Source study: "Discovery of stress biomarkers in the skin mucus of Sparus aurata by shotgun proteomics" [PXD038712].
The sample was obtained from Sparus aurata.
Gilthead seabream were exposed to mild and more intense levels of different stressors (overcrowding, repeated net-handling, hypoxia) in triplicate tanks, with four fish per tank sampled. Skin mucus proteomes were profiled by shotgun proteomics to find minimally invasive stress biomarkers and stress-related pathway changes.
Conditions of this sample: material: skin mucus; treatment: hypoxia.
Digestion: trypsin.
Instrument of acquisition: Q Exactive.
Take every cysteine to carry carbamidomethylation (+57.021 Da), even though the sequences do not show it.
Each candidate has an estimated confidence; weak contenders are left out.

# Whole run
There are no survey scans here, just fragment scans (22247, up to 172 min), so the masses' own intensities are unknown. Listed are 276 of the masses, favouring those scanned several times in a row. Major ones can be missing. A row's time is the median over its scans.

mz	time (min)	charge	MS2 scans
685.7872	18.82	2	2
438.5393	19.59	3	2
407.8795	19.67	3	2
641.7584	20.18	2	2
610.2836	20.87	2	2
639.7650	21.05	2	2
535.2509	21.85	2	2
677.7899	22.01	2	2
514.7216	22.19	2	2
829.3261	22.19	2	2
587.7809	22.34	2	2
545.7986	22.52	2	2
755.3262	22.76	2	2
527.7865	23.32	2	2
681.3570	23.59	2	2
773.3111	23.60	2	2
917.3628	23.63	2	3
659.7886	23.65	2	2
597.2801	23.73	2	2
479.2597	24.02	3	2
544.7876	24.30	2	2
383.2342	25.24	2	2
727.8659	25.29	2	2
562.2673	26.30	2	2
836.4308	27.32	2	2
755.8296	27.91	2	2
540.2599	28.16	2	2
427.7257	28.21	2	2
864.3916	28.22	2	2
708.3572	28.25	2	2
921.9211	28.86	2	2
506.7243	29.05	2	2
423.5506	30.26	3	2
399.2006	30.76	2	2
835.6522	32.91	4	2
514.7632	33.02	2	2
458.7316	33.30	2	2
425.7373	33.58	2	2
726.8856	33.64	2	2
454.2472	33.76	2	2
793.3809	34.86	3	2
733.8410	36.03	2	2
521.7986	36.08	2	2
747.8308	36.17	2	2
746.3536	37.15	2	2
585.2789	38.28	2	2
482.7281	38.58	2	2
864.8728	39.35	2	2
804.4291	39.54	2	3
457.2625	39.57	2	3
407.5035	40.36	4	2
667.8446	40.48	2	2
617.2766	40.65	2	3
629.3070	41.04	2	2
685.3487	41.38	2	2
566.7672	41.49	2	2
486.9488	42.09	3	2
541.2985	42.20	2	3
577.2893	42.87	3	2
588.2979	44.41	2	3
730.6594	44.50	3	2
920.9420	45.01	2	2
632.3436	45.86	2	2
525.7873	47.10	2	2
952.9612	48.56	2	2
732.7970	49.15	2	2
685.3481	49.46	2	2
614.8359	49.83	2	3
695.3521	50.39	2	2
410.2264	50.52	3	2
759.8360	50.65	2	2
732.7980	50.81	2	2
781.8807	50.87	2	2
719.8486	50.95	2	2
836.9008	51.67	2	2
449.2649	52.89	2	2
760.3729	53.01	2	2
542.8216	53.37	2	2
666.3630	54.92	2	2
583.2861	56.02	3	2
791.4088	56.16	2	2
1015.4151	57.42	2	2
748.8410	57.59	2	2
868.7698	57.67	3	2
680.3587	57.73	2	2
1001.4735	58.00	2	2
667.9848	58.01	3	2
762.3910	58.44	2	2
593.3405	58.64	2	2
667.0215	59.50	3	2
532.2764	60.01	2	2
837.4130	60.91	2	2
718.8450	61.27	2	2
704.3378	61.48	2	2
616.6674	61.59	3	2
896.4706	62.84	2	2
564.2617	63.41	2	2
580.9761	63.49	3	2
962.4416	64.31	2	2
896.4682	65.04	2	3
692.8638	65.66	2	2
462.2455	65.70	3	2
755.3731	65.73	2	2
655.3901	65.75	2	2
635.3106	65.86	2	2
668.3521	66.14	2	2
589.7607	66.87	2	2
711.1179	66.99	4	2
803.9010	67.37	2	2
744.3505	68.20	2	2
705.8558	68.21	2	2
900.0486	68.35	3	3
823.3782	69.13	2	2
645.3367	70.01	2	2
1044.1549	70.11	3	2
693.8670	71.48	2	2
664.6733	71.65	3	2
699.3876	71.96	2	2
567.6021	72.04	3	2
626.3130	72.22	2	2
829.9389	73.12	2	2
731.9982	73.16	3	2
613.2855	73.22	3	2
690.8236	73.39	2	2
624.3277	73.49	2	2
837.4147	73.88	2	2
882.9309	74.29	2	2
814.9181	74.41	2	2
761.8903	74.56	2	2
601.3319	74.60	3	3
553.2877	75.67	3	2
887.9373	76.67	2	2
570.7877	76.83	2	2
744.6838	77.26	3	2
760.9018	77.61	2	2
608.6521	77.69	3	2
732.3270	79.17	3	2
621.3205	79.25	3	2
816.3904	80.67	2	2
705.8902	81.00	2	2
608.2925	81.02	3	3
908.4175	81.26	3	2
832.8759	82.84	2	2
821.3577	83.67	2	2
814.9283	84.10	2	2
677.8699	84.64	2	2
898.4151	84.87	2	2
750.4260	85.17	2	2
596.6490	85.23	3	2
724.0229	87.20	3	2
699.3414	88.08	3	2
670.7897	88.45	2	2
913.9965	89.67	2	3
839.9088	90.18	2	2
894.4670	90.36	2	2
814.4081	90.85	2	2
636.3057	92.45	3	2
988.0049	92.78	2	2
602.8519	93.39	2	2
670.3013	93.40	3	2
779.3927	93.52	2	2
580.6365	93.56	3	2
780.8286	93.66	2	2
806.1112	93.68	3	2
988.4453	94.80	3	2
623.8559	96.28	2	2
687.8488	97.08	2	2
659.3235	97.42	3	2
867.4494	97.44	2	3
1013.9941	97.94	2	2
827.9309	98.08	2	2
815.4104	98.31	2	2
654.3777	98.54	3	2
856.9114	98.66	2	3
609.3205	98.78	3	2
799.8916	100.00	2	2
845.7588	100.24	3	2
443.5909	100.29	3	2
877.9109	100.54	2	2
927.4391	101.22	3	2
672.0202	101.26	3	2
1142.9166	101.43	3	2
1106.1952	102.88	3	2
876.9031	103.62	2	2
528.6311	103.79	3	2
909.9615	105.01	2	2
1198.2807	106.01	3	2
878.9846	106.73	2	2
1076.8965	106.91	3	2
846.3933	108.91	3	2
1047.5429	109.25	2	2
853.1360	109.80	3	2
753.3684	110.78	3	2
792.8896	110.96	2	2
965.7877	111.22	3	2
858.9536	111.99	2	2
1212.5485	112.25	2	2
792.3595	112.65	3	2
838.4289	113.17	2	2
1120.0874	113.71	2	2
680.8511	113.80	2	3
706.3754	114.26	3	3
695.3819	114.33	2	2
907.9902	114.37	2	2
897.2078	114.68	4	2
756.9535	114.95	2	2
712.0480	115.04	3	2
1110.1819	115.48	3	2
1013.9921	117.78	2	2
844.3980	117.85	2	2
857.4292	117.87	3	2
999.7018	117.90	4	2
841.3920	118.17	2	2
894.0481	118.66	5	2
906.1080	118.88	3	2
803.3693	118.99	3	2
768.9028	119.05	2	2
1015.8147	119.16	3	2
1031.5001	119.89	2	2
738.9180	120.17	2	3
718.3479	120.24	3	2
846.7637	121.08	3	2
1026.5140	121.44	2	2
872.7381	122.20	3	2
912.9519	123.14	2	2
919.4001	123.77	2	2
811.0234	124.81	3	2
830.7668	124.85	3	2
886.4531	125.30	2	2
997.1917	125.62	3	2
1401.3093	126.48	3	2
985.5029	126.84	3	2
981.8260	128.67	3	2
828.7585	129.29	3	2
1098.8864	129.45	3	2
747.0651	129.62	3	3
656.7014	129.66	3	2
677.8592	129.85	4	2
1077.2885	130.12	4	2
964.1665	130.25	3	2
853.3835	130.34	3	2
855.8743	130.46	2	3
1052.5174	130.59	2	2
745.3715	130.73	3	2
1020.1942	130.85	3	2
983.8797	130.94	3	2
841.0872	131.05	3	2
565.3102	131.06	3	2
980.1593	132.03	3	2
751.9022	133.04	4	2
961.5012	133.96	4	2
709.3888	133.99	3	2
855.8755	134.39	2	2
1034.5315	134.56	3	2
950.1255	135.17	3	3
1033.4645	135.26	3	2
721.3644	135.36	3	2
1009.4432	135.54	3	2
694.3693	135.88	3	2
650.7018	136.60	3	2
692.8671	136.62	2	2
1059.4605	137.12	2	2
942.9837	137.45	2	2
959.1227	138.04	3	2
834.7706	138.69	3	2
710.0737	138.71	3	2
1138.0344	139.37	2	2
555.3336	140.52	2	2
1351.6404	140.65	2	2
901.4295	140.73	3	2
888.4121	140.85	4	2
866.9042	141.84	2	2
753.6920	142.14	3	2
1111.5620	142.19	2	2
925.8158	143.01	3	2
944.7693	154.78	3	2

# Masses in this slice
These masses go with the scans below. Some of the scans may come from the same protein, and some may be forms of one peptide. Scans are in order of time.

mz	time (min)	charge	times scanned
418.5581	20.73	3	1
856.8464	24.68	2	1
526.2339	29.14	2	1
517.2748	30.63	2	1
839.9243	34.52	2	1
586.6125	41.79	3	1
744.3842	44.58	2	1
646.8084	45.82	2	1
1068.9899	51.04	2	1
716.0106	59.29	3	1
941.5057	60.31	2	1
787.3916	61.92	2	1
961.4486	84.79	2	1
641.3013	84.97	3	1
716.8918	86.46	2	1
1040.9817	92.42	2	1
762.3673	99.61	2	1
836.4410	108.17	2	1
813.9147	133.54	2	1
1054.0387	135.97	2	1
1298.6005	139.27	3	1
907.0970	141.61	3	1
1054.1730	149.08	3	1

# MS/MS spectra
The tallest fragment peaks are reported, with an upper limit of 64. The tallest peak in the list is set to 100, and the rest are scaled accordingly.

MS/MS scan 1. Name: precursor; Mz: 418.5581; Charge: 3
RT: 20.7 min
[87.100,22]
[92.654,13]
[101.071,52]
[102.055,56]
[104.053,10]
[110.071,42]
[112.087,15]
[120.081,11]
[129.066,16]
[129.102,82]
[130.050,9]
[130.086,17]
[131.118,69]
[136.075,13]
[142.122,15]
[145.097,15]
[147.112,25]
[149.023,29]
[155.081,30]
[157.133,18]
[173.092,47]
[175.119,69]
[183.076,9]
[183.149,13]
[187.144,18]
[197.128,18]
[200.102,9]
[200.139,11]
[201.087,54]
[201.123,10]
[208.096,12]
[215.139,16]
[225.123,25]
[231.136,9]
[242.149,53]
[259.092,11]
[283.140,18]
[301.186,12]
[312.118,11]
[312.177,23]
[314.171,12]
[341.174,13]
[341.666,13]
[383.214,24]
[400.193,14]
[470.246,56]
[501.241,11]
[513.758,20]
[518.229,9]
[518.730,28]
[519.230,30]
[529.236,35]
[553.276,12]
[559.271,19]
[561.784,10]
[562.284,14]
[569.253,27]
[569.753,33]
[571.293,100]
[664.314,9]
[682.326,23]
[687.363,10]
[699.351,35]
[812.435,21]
Peak annotations:
y1+	175.12
y2+	312.18
y3+	383.21
y4+	470.25
y5+	571.29
y6+	699.35
y7+	812.44
b2+	242.15
y6-NH3+	682.33
y6-H2O++	341.17
y6-NH3++	341.67
y10-H2O++	561.78
b2-NH3+	225.12
int. AEL	314.17
immonium Q	101.07
immonium E	102.06
immonium H	110.07
immonium R-NH3	112.09
y10-H2O++ iso1	562.28
Possible peptides:
- LQAELQTSAHR, probability 99%
Protein: Optineurin (OPTN, A0A671XLP5)

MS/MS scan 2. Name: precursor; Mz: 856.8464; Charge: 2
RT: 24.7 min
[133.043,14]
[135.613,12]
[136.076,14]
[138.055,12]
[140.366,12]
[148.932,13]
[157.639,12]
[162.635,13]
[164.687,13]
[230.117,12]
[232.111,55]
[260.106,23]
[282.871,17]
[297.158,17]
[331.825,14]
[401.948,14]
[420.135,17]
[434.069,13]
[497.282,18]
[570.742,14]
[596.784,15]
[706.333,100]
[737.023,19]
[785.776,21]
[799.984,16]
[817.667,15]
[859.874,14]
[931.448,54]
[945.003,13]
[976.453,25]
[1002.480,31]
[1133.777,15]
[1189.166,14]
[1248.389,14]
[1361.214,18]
Peak annotations:
y7+	706.33
y9+	931.45
y10+	1002.48
b2+	260.11
b3+	420.14
a1+	133.04
a2+	232.11
Possible peptides:
- CVCCMAPQPNSSSSK, probability 90%
Protein: Nuclear pore complex protein Nup153 (ptdss1b, A0A671U210)

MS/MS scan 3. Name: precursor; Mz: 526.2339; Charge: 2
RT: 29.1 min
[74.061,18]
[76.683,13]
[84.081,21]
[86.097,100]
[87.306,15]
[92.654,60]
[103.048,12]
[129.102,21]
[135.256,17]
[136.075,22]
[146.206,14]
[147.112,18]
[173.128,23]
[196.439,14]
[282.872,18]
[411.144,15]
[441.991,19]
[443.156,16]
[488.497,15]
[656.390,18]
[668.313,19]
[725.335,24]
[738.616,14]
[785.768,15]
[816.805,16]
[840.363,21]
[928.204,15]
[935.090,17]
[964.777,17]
Peak annotations:
y5+	668.31
y6+	725.34
y7+	840.36
immonium L/I	86.10
immonium Y	136.08
Possible peptides:
- NPDGYCGLR, probability 90%
Protein: Mitochondrial peptide methionine sulfoxide reductase (msraa, A0A671UEN8)

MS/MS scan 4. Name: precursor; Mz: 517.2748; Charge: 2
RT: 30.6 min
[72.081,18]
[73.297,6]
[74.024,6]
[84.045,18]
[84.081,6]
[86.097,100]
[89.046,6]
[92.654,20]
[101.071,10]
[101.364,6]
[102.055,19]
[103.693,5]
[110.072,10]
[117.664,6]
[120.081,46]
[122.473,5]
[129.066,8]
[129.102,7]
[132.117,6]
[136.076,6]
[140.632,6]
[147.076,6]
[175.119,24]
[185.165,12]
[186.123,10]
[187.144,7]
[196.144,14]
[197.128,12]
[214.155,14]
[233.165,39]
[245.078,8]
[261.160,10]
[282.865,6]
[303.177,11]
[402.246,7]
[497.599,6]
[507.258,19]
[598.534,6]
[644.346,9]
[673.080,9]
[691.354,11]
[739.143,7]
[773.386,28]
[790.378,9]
Peak annotations:
y1+	175.12
y2+	303.18
y3+	402.25
y5+	644.35
y6+	773.39
b2+	261.16
a2+	233.17
immonium V	72.08
immonium E-H2O	84.05
immonium L/I	86.10
immonium Q	101.07
immonium E	102.06
immonium F	120.08
Possible peptides:
- LFEQNVQR, probability 98%
Protein: NEDD8-conjugating enzyme UBC12 (ube2m, A0A671W3I1)

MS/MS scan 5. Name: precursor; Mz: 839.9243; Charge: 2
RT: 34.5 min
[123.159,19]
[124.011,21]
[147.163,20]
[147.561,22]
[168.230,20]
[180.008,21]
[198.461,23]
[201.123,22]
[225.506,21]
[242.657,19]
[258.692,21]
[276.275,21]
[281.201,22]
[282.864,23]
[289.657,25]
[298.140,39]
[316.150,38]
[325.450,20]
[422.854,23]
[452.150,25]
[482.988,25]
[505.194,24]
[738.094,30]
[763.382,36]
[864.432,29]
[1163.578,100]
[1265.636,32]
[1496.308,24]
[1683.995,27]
Peak annotations:
y7+	763.38
y8+	864.43
y11+	1163.58
b3+	316.15
b3-H2O+	298.14
a2+	201.12
Possible peptides:
- LDSVTPTTTPTESTTK, probability 90%
Protein: Trafficking protein particle complex subunit 12 (TRAPPC12, A0A671VWS3)

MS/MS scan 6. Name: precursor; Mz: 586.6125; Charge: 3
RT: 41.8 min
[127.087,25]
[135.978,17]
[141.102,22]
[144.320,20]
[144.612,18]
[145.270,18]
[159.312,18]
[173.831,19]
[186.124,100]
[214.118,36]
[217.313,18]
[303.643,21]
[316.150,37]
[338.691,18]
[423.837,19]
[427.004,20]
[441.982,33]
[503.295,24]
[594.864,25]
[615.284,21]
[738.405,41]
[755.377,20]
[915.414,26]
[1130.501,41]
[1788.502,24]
Peak annotations:
y5+	503.30
y7+	755.38
y8+	915.41
y10+	1130.50
y11++	615.28
b2+	214.12
a2+	186.12
int. VTD	316.15
Possible peptides:
- NVTDVVNTCHDAGISR, probability 90%
Protein: RNA-splicing ligase RtcB homolog (RTCB, A0A671WMT3)

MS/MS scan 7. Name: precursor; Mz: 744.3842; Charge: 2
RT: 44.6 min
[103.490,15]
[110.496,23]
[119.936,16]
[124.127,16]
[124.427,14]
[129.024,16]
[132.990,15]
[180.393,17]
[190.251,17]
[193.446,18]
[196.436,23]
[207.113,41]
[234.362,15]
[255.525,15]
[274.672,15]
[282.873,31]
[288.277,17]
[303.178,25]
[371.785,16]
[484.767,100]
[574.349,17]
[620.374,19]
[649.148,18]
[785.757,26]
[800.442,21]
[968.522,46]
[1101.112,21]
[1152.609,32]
Peak annotations:
y3+	303.18
y8+	800.44
y10+	968.52
y10++	484.77
y12+	1152.61
a2+	207.11
Possible peptides:
- SFTPSPAGQQAIAGR, probability 90%
Protein: Nuclear pore complex protein Nup153 (ptdss1b, A0A671U210)

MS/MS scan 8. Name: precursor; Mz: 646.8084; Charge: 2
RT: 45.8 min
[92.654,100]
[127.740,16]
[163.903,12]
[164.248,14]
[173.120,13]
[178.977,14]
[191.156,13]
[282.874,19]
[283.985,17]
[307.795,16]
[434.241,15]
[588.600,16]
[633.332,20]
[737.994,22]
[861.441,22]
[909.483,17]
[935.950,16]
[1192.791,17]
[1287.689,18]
Peak annotations:
y3+	434.24
y5+	633.33
y7+	861.44
Possible peptides:
- TSNEDLAQTWK, probability 90%
Protein: Nuclear protein localization protein 4 homolog (NPLOC4, A0A671XHQ0)

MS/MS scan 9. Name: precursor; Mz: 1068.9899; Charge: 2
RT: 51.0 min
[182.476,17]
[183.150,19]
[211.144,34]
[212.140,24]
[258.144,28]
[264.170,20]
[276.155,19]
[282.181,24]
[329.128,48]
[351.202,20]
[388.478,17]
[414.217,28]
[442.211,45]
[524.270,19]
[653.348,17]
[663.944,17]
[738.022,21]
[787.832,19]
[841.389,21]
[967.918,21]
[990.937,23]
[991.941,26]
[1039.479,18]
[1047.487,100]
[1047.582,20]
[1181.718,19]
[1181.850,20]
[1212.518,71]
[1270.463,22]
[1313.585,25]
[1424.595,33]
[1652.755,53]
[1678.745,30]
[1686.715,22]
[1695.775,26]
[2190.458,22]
Peak annotations:
y2+	276.16
y4+	524.27
y7+	841.39
y10+	1212.52
y14+	1695.78
b2+	211.14
b3+	282.18
b4+	442.21
y2-H2O+	258.14
y12-H2O+	1424.60
y14-NH3+	1678.75
b3-H2O+	264.17
a2+	183.15
a4+	414.22
int. PAC	329.13
Possible peptides:
- LPACPRQ[Deamidated]TPNCDTTTFEK, probability 80%
- LPACPRQTPNCDTTTFEK selected as M+1, probability 10%
Either deamidation, or the instrument picked a heavier isotope.
Protein: Complement C3-like (LOC115582874, A0A671YQN5)

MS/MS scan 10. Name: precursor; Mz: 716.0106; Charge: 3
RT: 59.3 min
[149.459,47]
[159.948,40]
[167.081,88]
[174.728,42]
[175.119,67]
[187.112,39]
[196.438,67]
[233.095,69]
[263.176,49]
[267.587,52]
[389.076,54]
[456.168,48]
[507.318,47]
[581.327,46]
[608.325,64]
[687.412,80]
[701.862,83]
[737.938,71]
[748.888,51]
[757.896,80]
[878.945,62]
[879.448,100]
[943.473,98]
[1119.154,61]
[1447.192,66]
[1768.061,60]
Peak annotations:
y1+	175.12
y6+	687.41
y10++	608.33
y13++	757.90
y15++	878.95
y16++	943.47
y13-H2O++	748.89
a2+	233.10
y15++ iso1	879.45
Possible peptides:
- EMENQLADRNEESLQLAR, probability 90%
Protein: Complement C3-like (LOC115582874, A0A671YQN5)

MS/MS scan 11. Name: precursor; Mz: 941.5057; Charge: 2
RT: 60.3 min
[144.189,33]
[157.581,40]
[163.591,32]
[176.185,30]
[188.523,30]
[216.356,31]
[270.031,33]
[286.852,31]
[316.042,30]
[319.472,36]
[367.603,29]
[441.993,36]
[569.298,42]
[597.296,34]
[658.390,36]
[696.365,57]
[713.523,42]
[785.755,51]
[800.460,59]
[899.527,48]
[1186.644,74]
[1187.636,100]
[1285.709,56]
Peak annotations:
y6+	658.39
y8+	800.46
y9+	899.53
y12+	1186.64
y13+	1285.71
b6+	597.30
b7+	696.37
Possible peptides:
- ALSTSHVDTAVAAPSSVLR, probability 90%
Protein: Polypyrimidine tract-binding protein 1 (PTBP1, A0A671UKX6)

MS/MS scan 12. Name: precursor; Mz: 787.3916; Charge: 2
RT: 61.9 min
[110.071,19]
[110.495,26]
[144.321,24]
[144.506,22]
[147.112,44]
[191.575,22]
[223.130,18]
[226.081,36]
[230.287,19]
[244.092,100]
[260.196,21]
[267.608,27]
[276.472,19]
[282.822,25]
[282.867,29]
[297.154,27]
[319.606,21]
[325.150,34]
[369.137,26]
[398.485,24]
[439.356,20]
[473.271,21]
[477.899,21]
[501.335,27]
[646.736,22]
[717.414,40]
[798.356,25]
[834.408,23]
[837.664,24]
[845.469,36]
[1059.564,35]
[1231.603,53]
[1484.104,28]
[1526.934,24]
Peak annotations:
y1+	147.11
y2+	260.20
y4+	501.34
y6+	717.41
y7+	845.47
y9+	1059.56
y11+	1231.60
b2+	244.09
b2-H2O+	226.08
b3-H2O+	325.15
Possible peptides:
- ENVGDDVQTDQLIK, probability 99%
Protein: Deoxynucleotidyltransferase terminal-interacting protein 1 (DNTTIP1, A0A671V3W7)

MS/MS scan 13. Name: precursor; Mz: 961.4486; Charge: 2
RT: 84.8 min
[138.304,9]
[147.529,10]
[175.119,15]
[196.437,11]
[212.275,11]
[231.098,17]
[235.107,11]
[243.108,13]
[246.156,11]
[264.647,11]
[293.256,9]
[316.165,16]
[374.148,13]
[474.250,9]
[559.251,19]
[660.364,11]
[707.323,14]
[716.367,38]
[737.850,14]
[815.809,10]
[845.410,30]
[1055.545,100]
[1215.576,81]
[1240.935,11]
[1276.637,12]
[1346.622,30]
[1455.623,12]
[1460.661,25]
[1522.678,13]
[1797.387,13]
Peak annotations:
y1+	175.12
y2+	246.16
y7+	716.37
y8+	845.41
y10+	1055.55
y11+	1215.58
y12+	1346.62
y13+	1460.66
b2+	235.11
b6+	707.32
b3-H2O+	316.17
b5-NH3+	559.25
int. QN	243.11
int. QNM	374.15
Possible peptides:
- FSVQNMCPIEGEANVAR, probability 99%
Protein: Aminoacyl tRNA synthetase complex interacting multifunctional protein 2 (AIMP2, A0A671XE01)

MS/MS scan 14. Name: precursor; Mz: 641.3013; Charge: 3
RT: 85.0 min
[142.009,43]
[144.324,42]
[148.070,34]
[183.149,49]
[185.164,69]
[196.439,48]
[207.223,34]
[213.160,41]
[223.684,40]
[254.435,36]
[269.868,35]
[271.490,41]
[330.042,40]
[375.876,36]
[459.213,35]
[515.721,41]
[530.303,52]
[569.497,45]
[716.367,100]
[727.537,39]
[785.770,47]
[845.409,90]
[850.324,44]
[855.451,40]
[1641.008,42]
Peak annotations:
y5+	530.30
y7+	716.37
y8+	845.41
b7-NH3+	850.32
Possible peptides:
- FSVQNMCPIEGEANVAR, probability 60%
- none of these, probability 40%
Protein: Aminoacyl tRNA synthetase complex interacting multifunctional protein 2 (AIMP2, A0A671XE01), if the peptide is right

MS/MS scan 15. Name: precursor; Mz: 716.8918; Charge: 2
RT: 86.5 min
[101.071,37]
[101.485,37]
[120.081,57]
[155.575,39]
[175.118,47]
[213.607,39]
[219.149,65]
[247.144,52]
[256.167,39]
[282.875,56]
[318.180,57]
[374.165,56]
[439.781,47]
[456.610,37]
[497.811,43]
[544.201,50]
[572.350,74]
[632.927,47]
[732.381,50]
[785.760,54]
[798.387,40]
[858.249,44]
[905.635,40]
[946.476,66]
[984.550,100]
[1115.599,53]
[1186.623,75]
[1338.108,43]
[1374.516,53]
Peak annotations:
y1+	175.12
y5+	572.35
y9+	984.55
y10+	1115.60
y11+	1186.62
b2+	247.14
b3+	318.18
a2+	219.15
immonium Q	101.07
immonium F	120.08
Possible peptides:
- VFAMANNLVAVQR, probability 90%
Protein: Complement C3-like (LOC115582874, A0A671YQN5)

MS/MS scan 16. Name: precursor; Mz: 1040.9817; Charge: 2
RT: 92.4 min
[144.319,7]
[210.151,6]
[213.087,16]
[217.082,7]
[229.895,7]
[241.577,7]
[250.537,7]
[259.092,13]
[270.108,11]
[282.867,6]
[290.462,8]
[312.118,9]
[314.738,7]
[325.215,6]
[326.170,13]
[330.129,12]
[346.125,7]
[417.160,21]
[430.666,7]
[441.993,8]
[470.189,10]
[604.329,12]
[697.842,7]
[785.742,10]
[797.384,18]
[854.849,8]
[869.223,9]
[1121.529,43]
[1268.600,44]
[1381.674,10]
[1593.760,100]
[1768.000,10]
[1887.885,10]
Peak annotations:
y11+	1121.53
y12+	1268.60
y13+	1381.67
y15+	1593.76
y15++	797.38
b4+	417.16
b3-H2O+	270.11
b5-H2O+	470.19
int. PD	213.09
int. SE	217.08
int. EE	259.09
int. EEA-H2O	312.12
int. PDL	326.17
int. EEA	330.13
int. SEE	346.13
Possible peptides:
- ASEEAPDLFGEEEASSTLAK, probability 90%
Protein: Sorting nexin-2 (SNX1, A0A671UAB7)

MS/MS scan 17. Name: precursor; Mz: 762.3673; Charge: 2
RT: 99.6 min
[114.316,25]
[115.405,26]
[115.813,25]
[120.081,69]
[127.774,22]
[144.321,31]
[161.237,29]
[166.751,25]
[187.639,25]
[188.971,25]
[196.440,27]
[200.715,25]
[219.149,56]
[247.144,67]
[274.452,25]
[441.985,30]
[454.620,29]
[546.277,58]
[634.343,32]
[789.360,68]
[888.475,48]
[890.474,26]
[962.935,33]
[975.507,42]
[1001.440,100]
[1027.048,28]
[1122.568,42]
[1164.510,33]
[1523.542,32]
Peak annotations:
y4+	546.28
y6+	789.36
y8+	1001.44
y9+	1164.51
b2+	247.14
a2+	219.15
immonium F	120.08
Possible peptides:
- FVLYPDQN[Deamidated]GQWR, probability 90%
Protein: Myg1 exonuclease (MYG1, A0A671Y9K1)

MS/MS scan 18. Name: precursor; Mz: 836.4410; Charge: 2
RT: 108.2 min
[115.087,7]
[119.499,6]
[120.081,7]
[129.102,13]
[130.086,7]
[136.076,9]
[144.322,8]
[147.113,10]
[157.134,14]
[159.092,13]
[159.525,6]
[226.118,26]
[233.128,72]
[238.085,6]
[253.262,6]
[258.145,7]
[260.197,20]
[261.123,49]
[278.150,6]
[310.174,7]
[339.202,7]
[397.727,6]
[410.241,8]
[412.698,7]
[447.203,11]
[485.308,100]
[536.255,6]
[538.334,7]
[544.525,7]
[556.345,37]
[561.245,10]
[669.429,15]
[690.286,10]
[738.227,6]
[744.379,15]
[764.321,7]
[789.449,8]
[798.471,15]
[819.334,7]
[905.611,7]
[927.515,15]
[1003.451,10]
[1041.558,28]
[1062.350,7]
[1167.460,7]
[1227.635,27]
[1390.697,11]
Peak annotations:
y1+	147.11
y2+	260.20
y4+	485.31
y5+	556.35
y6+	669.43
y7+	798.47
y8+	927.52
y9+	1041.56
y10+	1227.64
y11+	1390.70
y12++	744.38
b8+	1003.45
y1-H2O+	129.10
y1-NH3+	130.09
a2+	157.13
int. PQ	226.12
int. PY-CO	233.13
int. PY	261.12
int. PQI	339.20
int. IAPQ	410.24
int. PYW	447.20
int. PYWN	561.25
int. PYWNE	690.29
int. PYWNEE	819.33
immonium Y	136.08
immonium W	159.09
Possible peptides:
- ALPYWNEEIAPQIK, probability 99%
Protein: Phosphoglycerate mutase (LOC115596456, A0A671YQM0)

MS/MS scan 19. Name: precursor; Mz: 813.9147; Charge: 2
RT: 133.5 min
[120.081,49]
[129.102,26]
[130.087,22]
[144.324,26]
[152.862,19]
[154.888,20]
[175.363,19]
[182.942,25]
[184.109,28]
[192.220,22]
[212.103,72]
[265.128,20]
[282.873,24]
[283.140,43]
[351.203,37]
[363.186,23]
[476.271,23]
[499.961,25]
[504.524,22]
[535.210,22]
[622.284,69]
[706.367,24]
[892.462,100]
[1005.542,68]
Peak annotations:
y3+	363.19
y4+	476.27
y6+	706.37
y8+	892.46
y9+	1005.54
b6+	622.28
y1-H2O+	129.10
y1-NH3+	130.09
int. PNA	283.14
Possible peptides:
- [Gln->pyro-Glu]-QDLPNALSVTELTDK, probability 90%
Protein: a variant or close relative of ADP-ribosylation factor (arf2a, A0A671Y214)

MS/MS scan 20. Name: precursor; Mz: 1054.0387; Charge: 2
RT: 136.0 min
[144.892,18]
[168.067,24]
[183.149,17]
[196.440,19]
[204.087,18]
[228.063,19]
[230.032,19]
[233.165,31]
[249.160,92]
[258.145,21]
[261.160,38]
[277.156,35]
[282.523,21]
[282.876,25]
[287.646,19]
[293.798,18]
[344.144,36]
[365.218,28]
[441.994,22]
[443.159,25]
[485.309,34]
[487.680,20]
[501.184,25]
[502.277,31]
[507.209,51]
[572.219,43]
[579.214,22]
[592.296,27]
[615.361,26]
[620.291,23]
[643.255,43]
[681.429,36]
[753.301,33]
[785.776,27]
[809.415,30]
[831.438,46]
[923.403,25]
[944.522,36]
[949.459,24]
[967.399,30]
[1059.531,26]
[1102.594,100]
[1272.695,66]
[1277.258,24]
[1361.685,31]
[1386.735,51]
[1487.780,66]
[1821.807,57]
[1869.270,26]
Peak annotations:
y3+	365.22
y4+	502.28
y5+	615.36
y7+	831.44
y8+	944.52
y10+	1102.59
y12+	1272.70
y13+	1386.74
y14+	1487.78
b2+	277.16
b4+	507.21
b5+	620.29
a2+	249.16
a5+	592.30
int. GLS	258.15
int. IDD	344.14
Possible peptides:
- YIDDLTNGLSALSELHAFK, probability 99%
Protein: Alpha-1 globin (LOC115576217, Q19LH3)

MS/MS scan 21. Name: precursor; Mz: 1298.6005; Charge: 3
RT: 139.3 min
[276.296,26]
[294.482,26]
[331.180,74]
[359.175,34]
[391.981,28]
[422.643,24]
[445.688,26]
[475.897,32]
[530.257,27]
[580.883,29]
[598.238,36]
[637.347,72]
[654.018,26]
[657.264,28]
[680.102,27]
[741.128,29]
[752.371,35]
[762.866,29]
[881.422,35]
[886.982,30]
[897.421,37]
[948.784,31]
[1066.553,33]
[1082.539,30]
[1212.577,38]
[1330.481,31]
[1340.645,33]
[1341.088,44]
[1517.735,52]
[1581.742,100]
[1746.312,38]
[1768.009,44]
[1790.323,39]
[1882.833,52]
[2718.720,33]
Peak annotations:
y5+	637.35
y6+	752.37
y7+	881.42
y10+	1212.58
y11+	1340.65
y13++	762.87
y14+	1581.74
y17+	1882.83
b4+	359.18
y14-CH4SO+	1517.74
b18-H2O++	897.42
a4+	331.18
Possible peptides:
- MGAVSQTNVNLVGSHCGVSIGEDGPSQM[Oxidation]ALEDLAMFR, probability 90%
Protein: Transketolase (TKTL2, A0A671USA3)

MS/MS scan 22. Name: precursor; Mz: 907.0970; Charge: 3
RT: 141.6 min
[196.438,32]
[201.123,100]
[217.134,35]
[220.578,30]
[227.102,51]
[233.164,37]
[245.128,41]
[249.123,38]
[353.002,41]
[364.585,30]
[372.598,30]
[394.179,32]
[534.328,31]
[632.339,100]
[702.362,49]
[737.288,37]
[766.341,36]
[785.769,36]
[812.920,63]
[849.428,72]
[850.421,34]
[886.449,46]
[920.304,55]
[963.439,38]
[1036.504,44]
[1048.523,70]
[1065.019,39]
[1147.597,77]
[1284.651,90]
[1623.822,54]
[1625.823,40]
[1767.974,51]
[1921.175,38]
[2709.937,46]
Peak annotations:
y6+	702.36
y7+	849.43
y9+	1048.52
y10+	1147.60
y11+	1284.65
y14+	1623.82
b2+	201.12
Possible peptides:
- SLEDFGDGGAFPEIHVAQFPLEMGR, probability 90%
Protein: SNW domain-containing protein 1 (SNW1, A0A671VJZ4)

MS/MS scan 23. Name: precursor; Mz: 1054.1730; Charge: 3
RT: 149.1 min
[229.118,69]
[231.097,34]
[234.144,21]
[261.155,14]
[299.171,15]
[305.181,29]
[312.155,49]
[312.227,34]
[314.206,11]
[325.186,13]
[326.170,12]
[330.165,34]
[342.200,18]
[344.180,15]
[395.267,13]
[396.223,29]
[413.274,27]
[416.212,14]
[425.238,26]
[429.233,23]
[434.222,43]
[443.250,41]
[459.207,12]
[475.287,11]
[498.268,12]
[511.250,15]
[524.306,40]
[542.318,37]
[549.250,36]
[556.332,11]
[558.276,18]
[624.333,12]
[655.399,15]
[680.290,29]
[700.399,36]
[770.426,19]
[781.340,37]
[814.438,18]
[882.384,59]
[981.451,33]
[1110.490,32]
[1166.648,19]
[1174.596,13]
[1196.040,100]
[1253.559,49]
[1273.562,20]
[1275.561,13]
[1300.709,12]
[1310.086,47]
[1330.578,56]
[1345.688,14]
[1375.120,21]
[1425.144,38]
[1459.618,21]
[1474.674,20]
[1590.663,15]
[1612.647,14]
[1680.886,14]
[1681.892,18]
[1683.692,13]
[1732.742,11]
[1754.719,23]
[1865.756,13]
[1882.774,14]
Peak annotations: none made
Possible peptides: unidentified

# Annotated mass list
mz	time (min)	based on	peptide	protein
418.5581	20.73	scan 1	LQAELQTSAHR	OPTN
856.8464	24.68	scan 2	CVCCMAPQPNSSSSK	ptdss1b
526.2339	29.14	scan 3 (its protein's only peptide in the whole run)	NPDGYCGLR	msraa (rests on one peptide)
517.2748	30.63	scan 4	LFEQNVQR	ube2m
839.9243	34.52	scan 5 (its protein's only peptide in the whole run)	LDSVTPTTTPTESTTK	TRAPPC12 (rests on one peptide)
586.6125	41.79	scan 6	NVTDVVNTCHDAGISR	RTCB
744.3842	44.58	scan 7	SFTPSPAGQQAIAGR	ptdss1b
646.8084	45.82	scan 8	TSNEDLAQTWK	NPLOC4
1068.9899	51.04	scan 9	LPACPRQ[Deamidated]TPNCDTTTFEK (uncertain)	Complement C3-like (A0A671YQN5)
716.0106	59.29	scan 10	EMENQLADRNEESLQLAR	Complement C3-like (A0A671YQN5)
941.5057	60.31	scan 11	ALSTSHVDTAVAAPSSVLR	PTBP1
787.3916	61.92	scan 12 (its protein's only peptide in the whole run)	ENVGDDVQTDQLIK	DNTTIP1 (rests on one peptide)
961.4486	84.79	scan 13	FSVQNMCPIEGEANVAR	AIMP2
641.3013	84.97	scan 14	FSVQNMCPIEGEANVAR (uncertain)	AIMP2, if the peptide is right
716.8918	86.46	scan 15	VFAMANNLVAVQR	Complement C3-like (A0A671YQN5)
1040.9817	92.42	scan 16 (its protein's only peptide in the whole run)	ASEEAPDLFGEEEASSTLAK	SNX1 (rests on one peptide)
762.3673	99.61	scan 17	FVLYPDQN[Deamidated]GQWR	MYG1
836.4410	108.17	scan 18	ALPYWNEEIAPQIK	Phosphoglycerate mutase (A0A671YQM0)
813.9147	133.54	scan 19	[Gln->pyro-Glu]-QDLPNALSVTELTDK	a variant or close relative of arf2a
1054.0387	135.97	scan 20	YIDDLTNGLSALSELHAFK	Alpha-1 globin (Q19LH3)
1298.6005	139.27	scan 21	MGAVSQTNVNLVGSHCGVSIGEDGPSQM[Oxidation]ALEDLAMFR	TKTL2
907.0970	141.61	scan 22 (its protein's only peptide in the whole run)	SLEDFGDGGAFPEIHVAQFPLEMGR	SNW1 (rests on one peptide)
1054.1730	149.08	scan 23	unknown	-

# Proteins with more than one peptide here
- Scans 2 and 7: 2 peptides of Nuclear pore complex protein Nup153 (ptdss1b, A0A671U210). These scans cover residues 702-716 and 1533-1547 of its 1557 residues.
- Scans 9, 10 and 15: 3 peptides of Complement C3-like (LOC115582874, A0A671YQN5). These scans cover residues 724-741, 772-789 and 1083-1095 of its 1660 residues.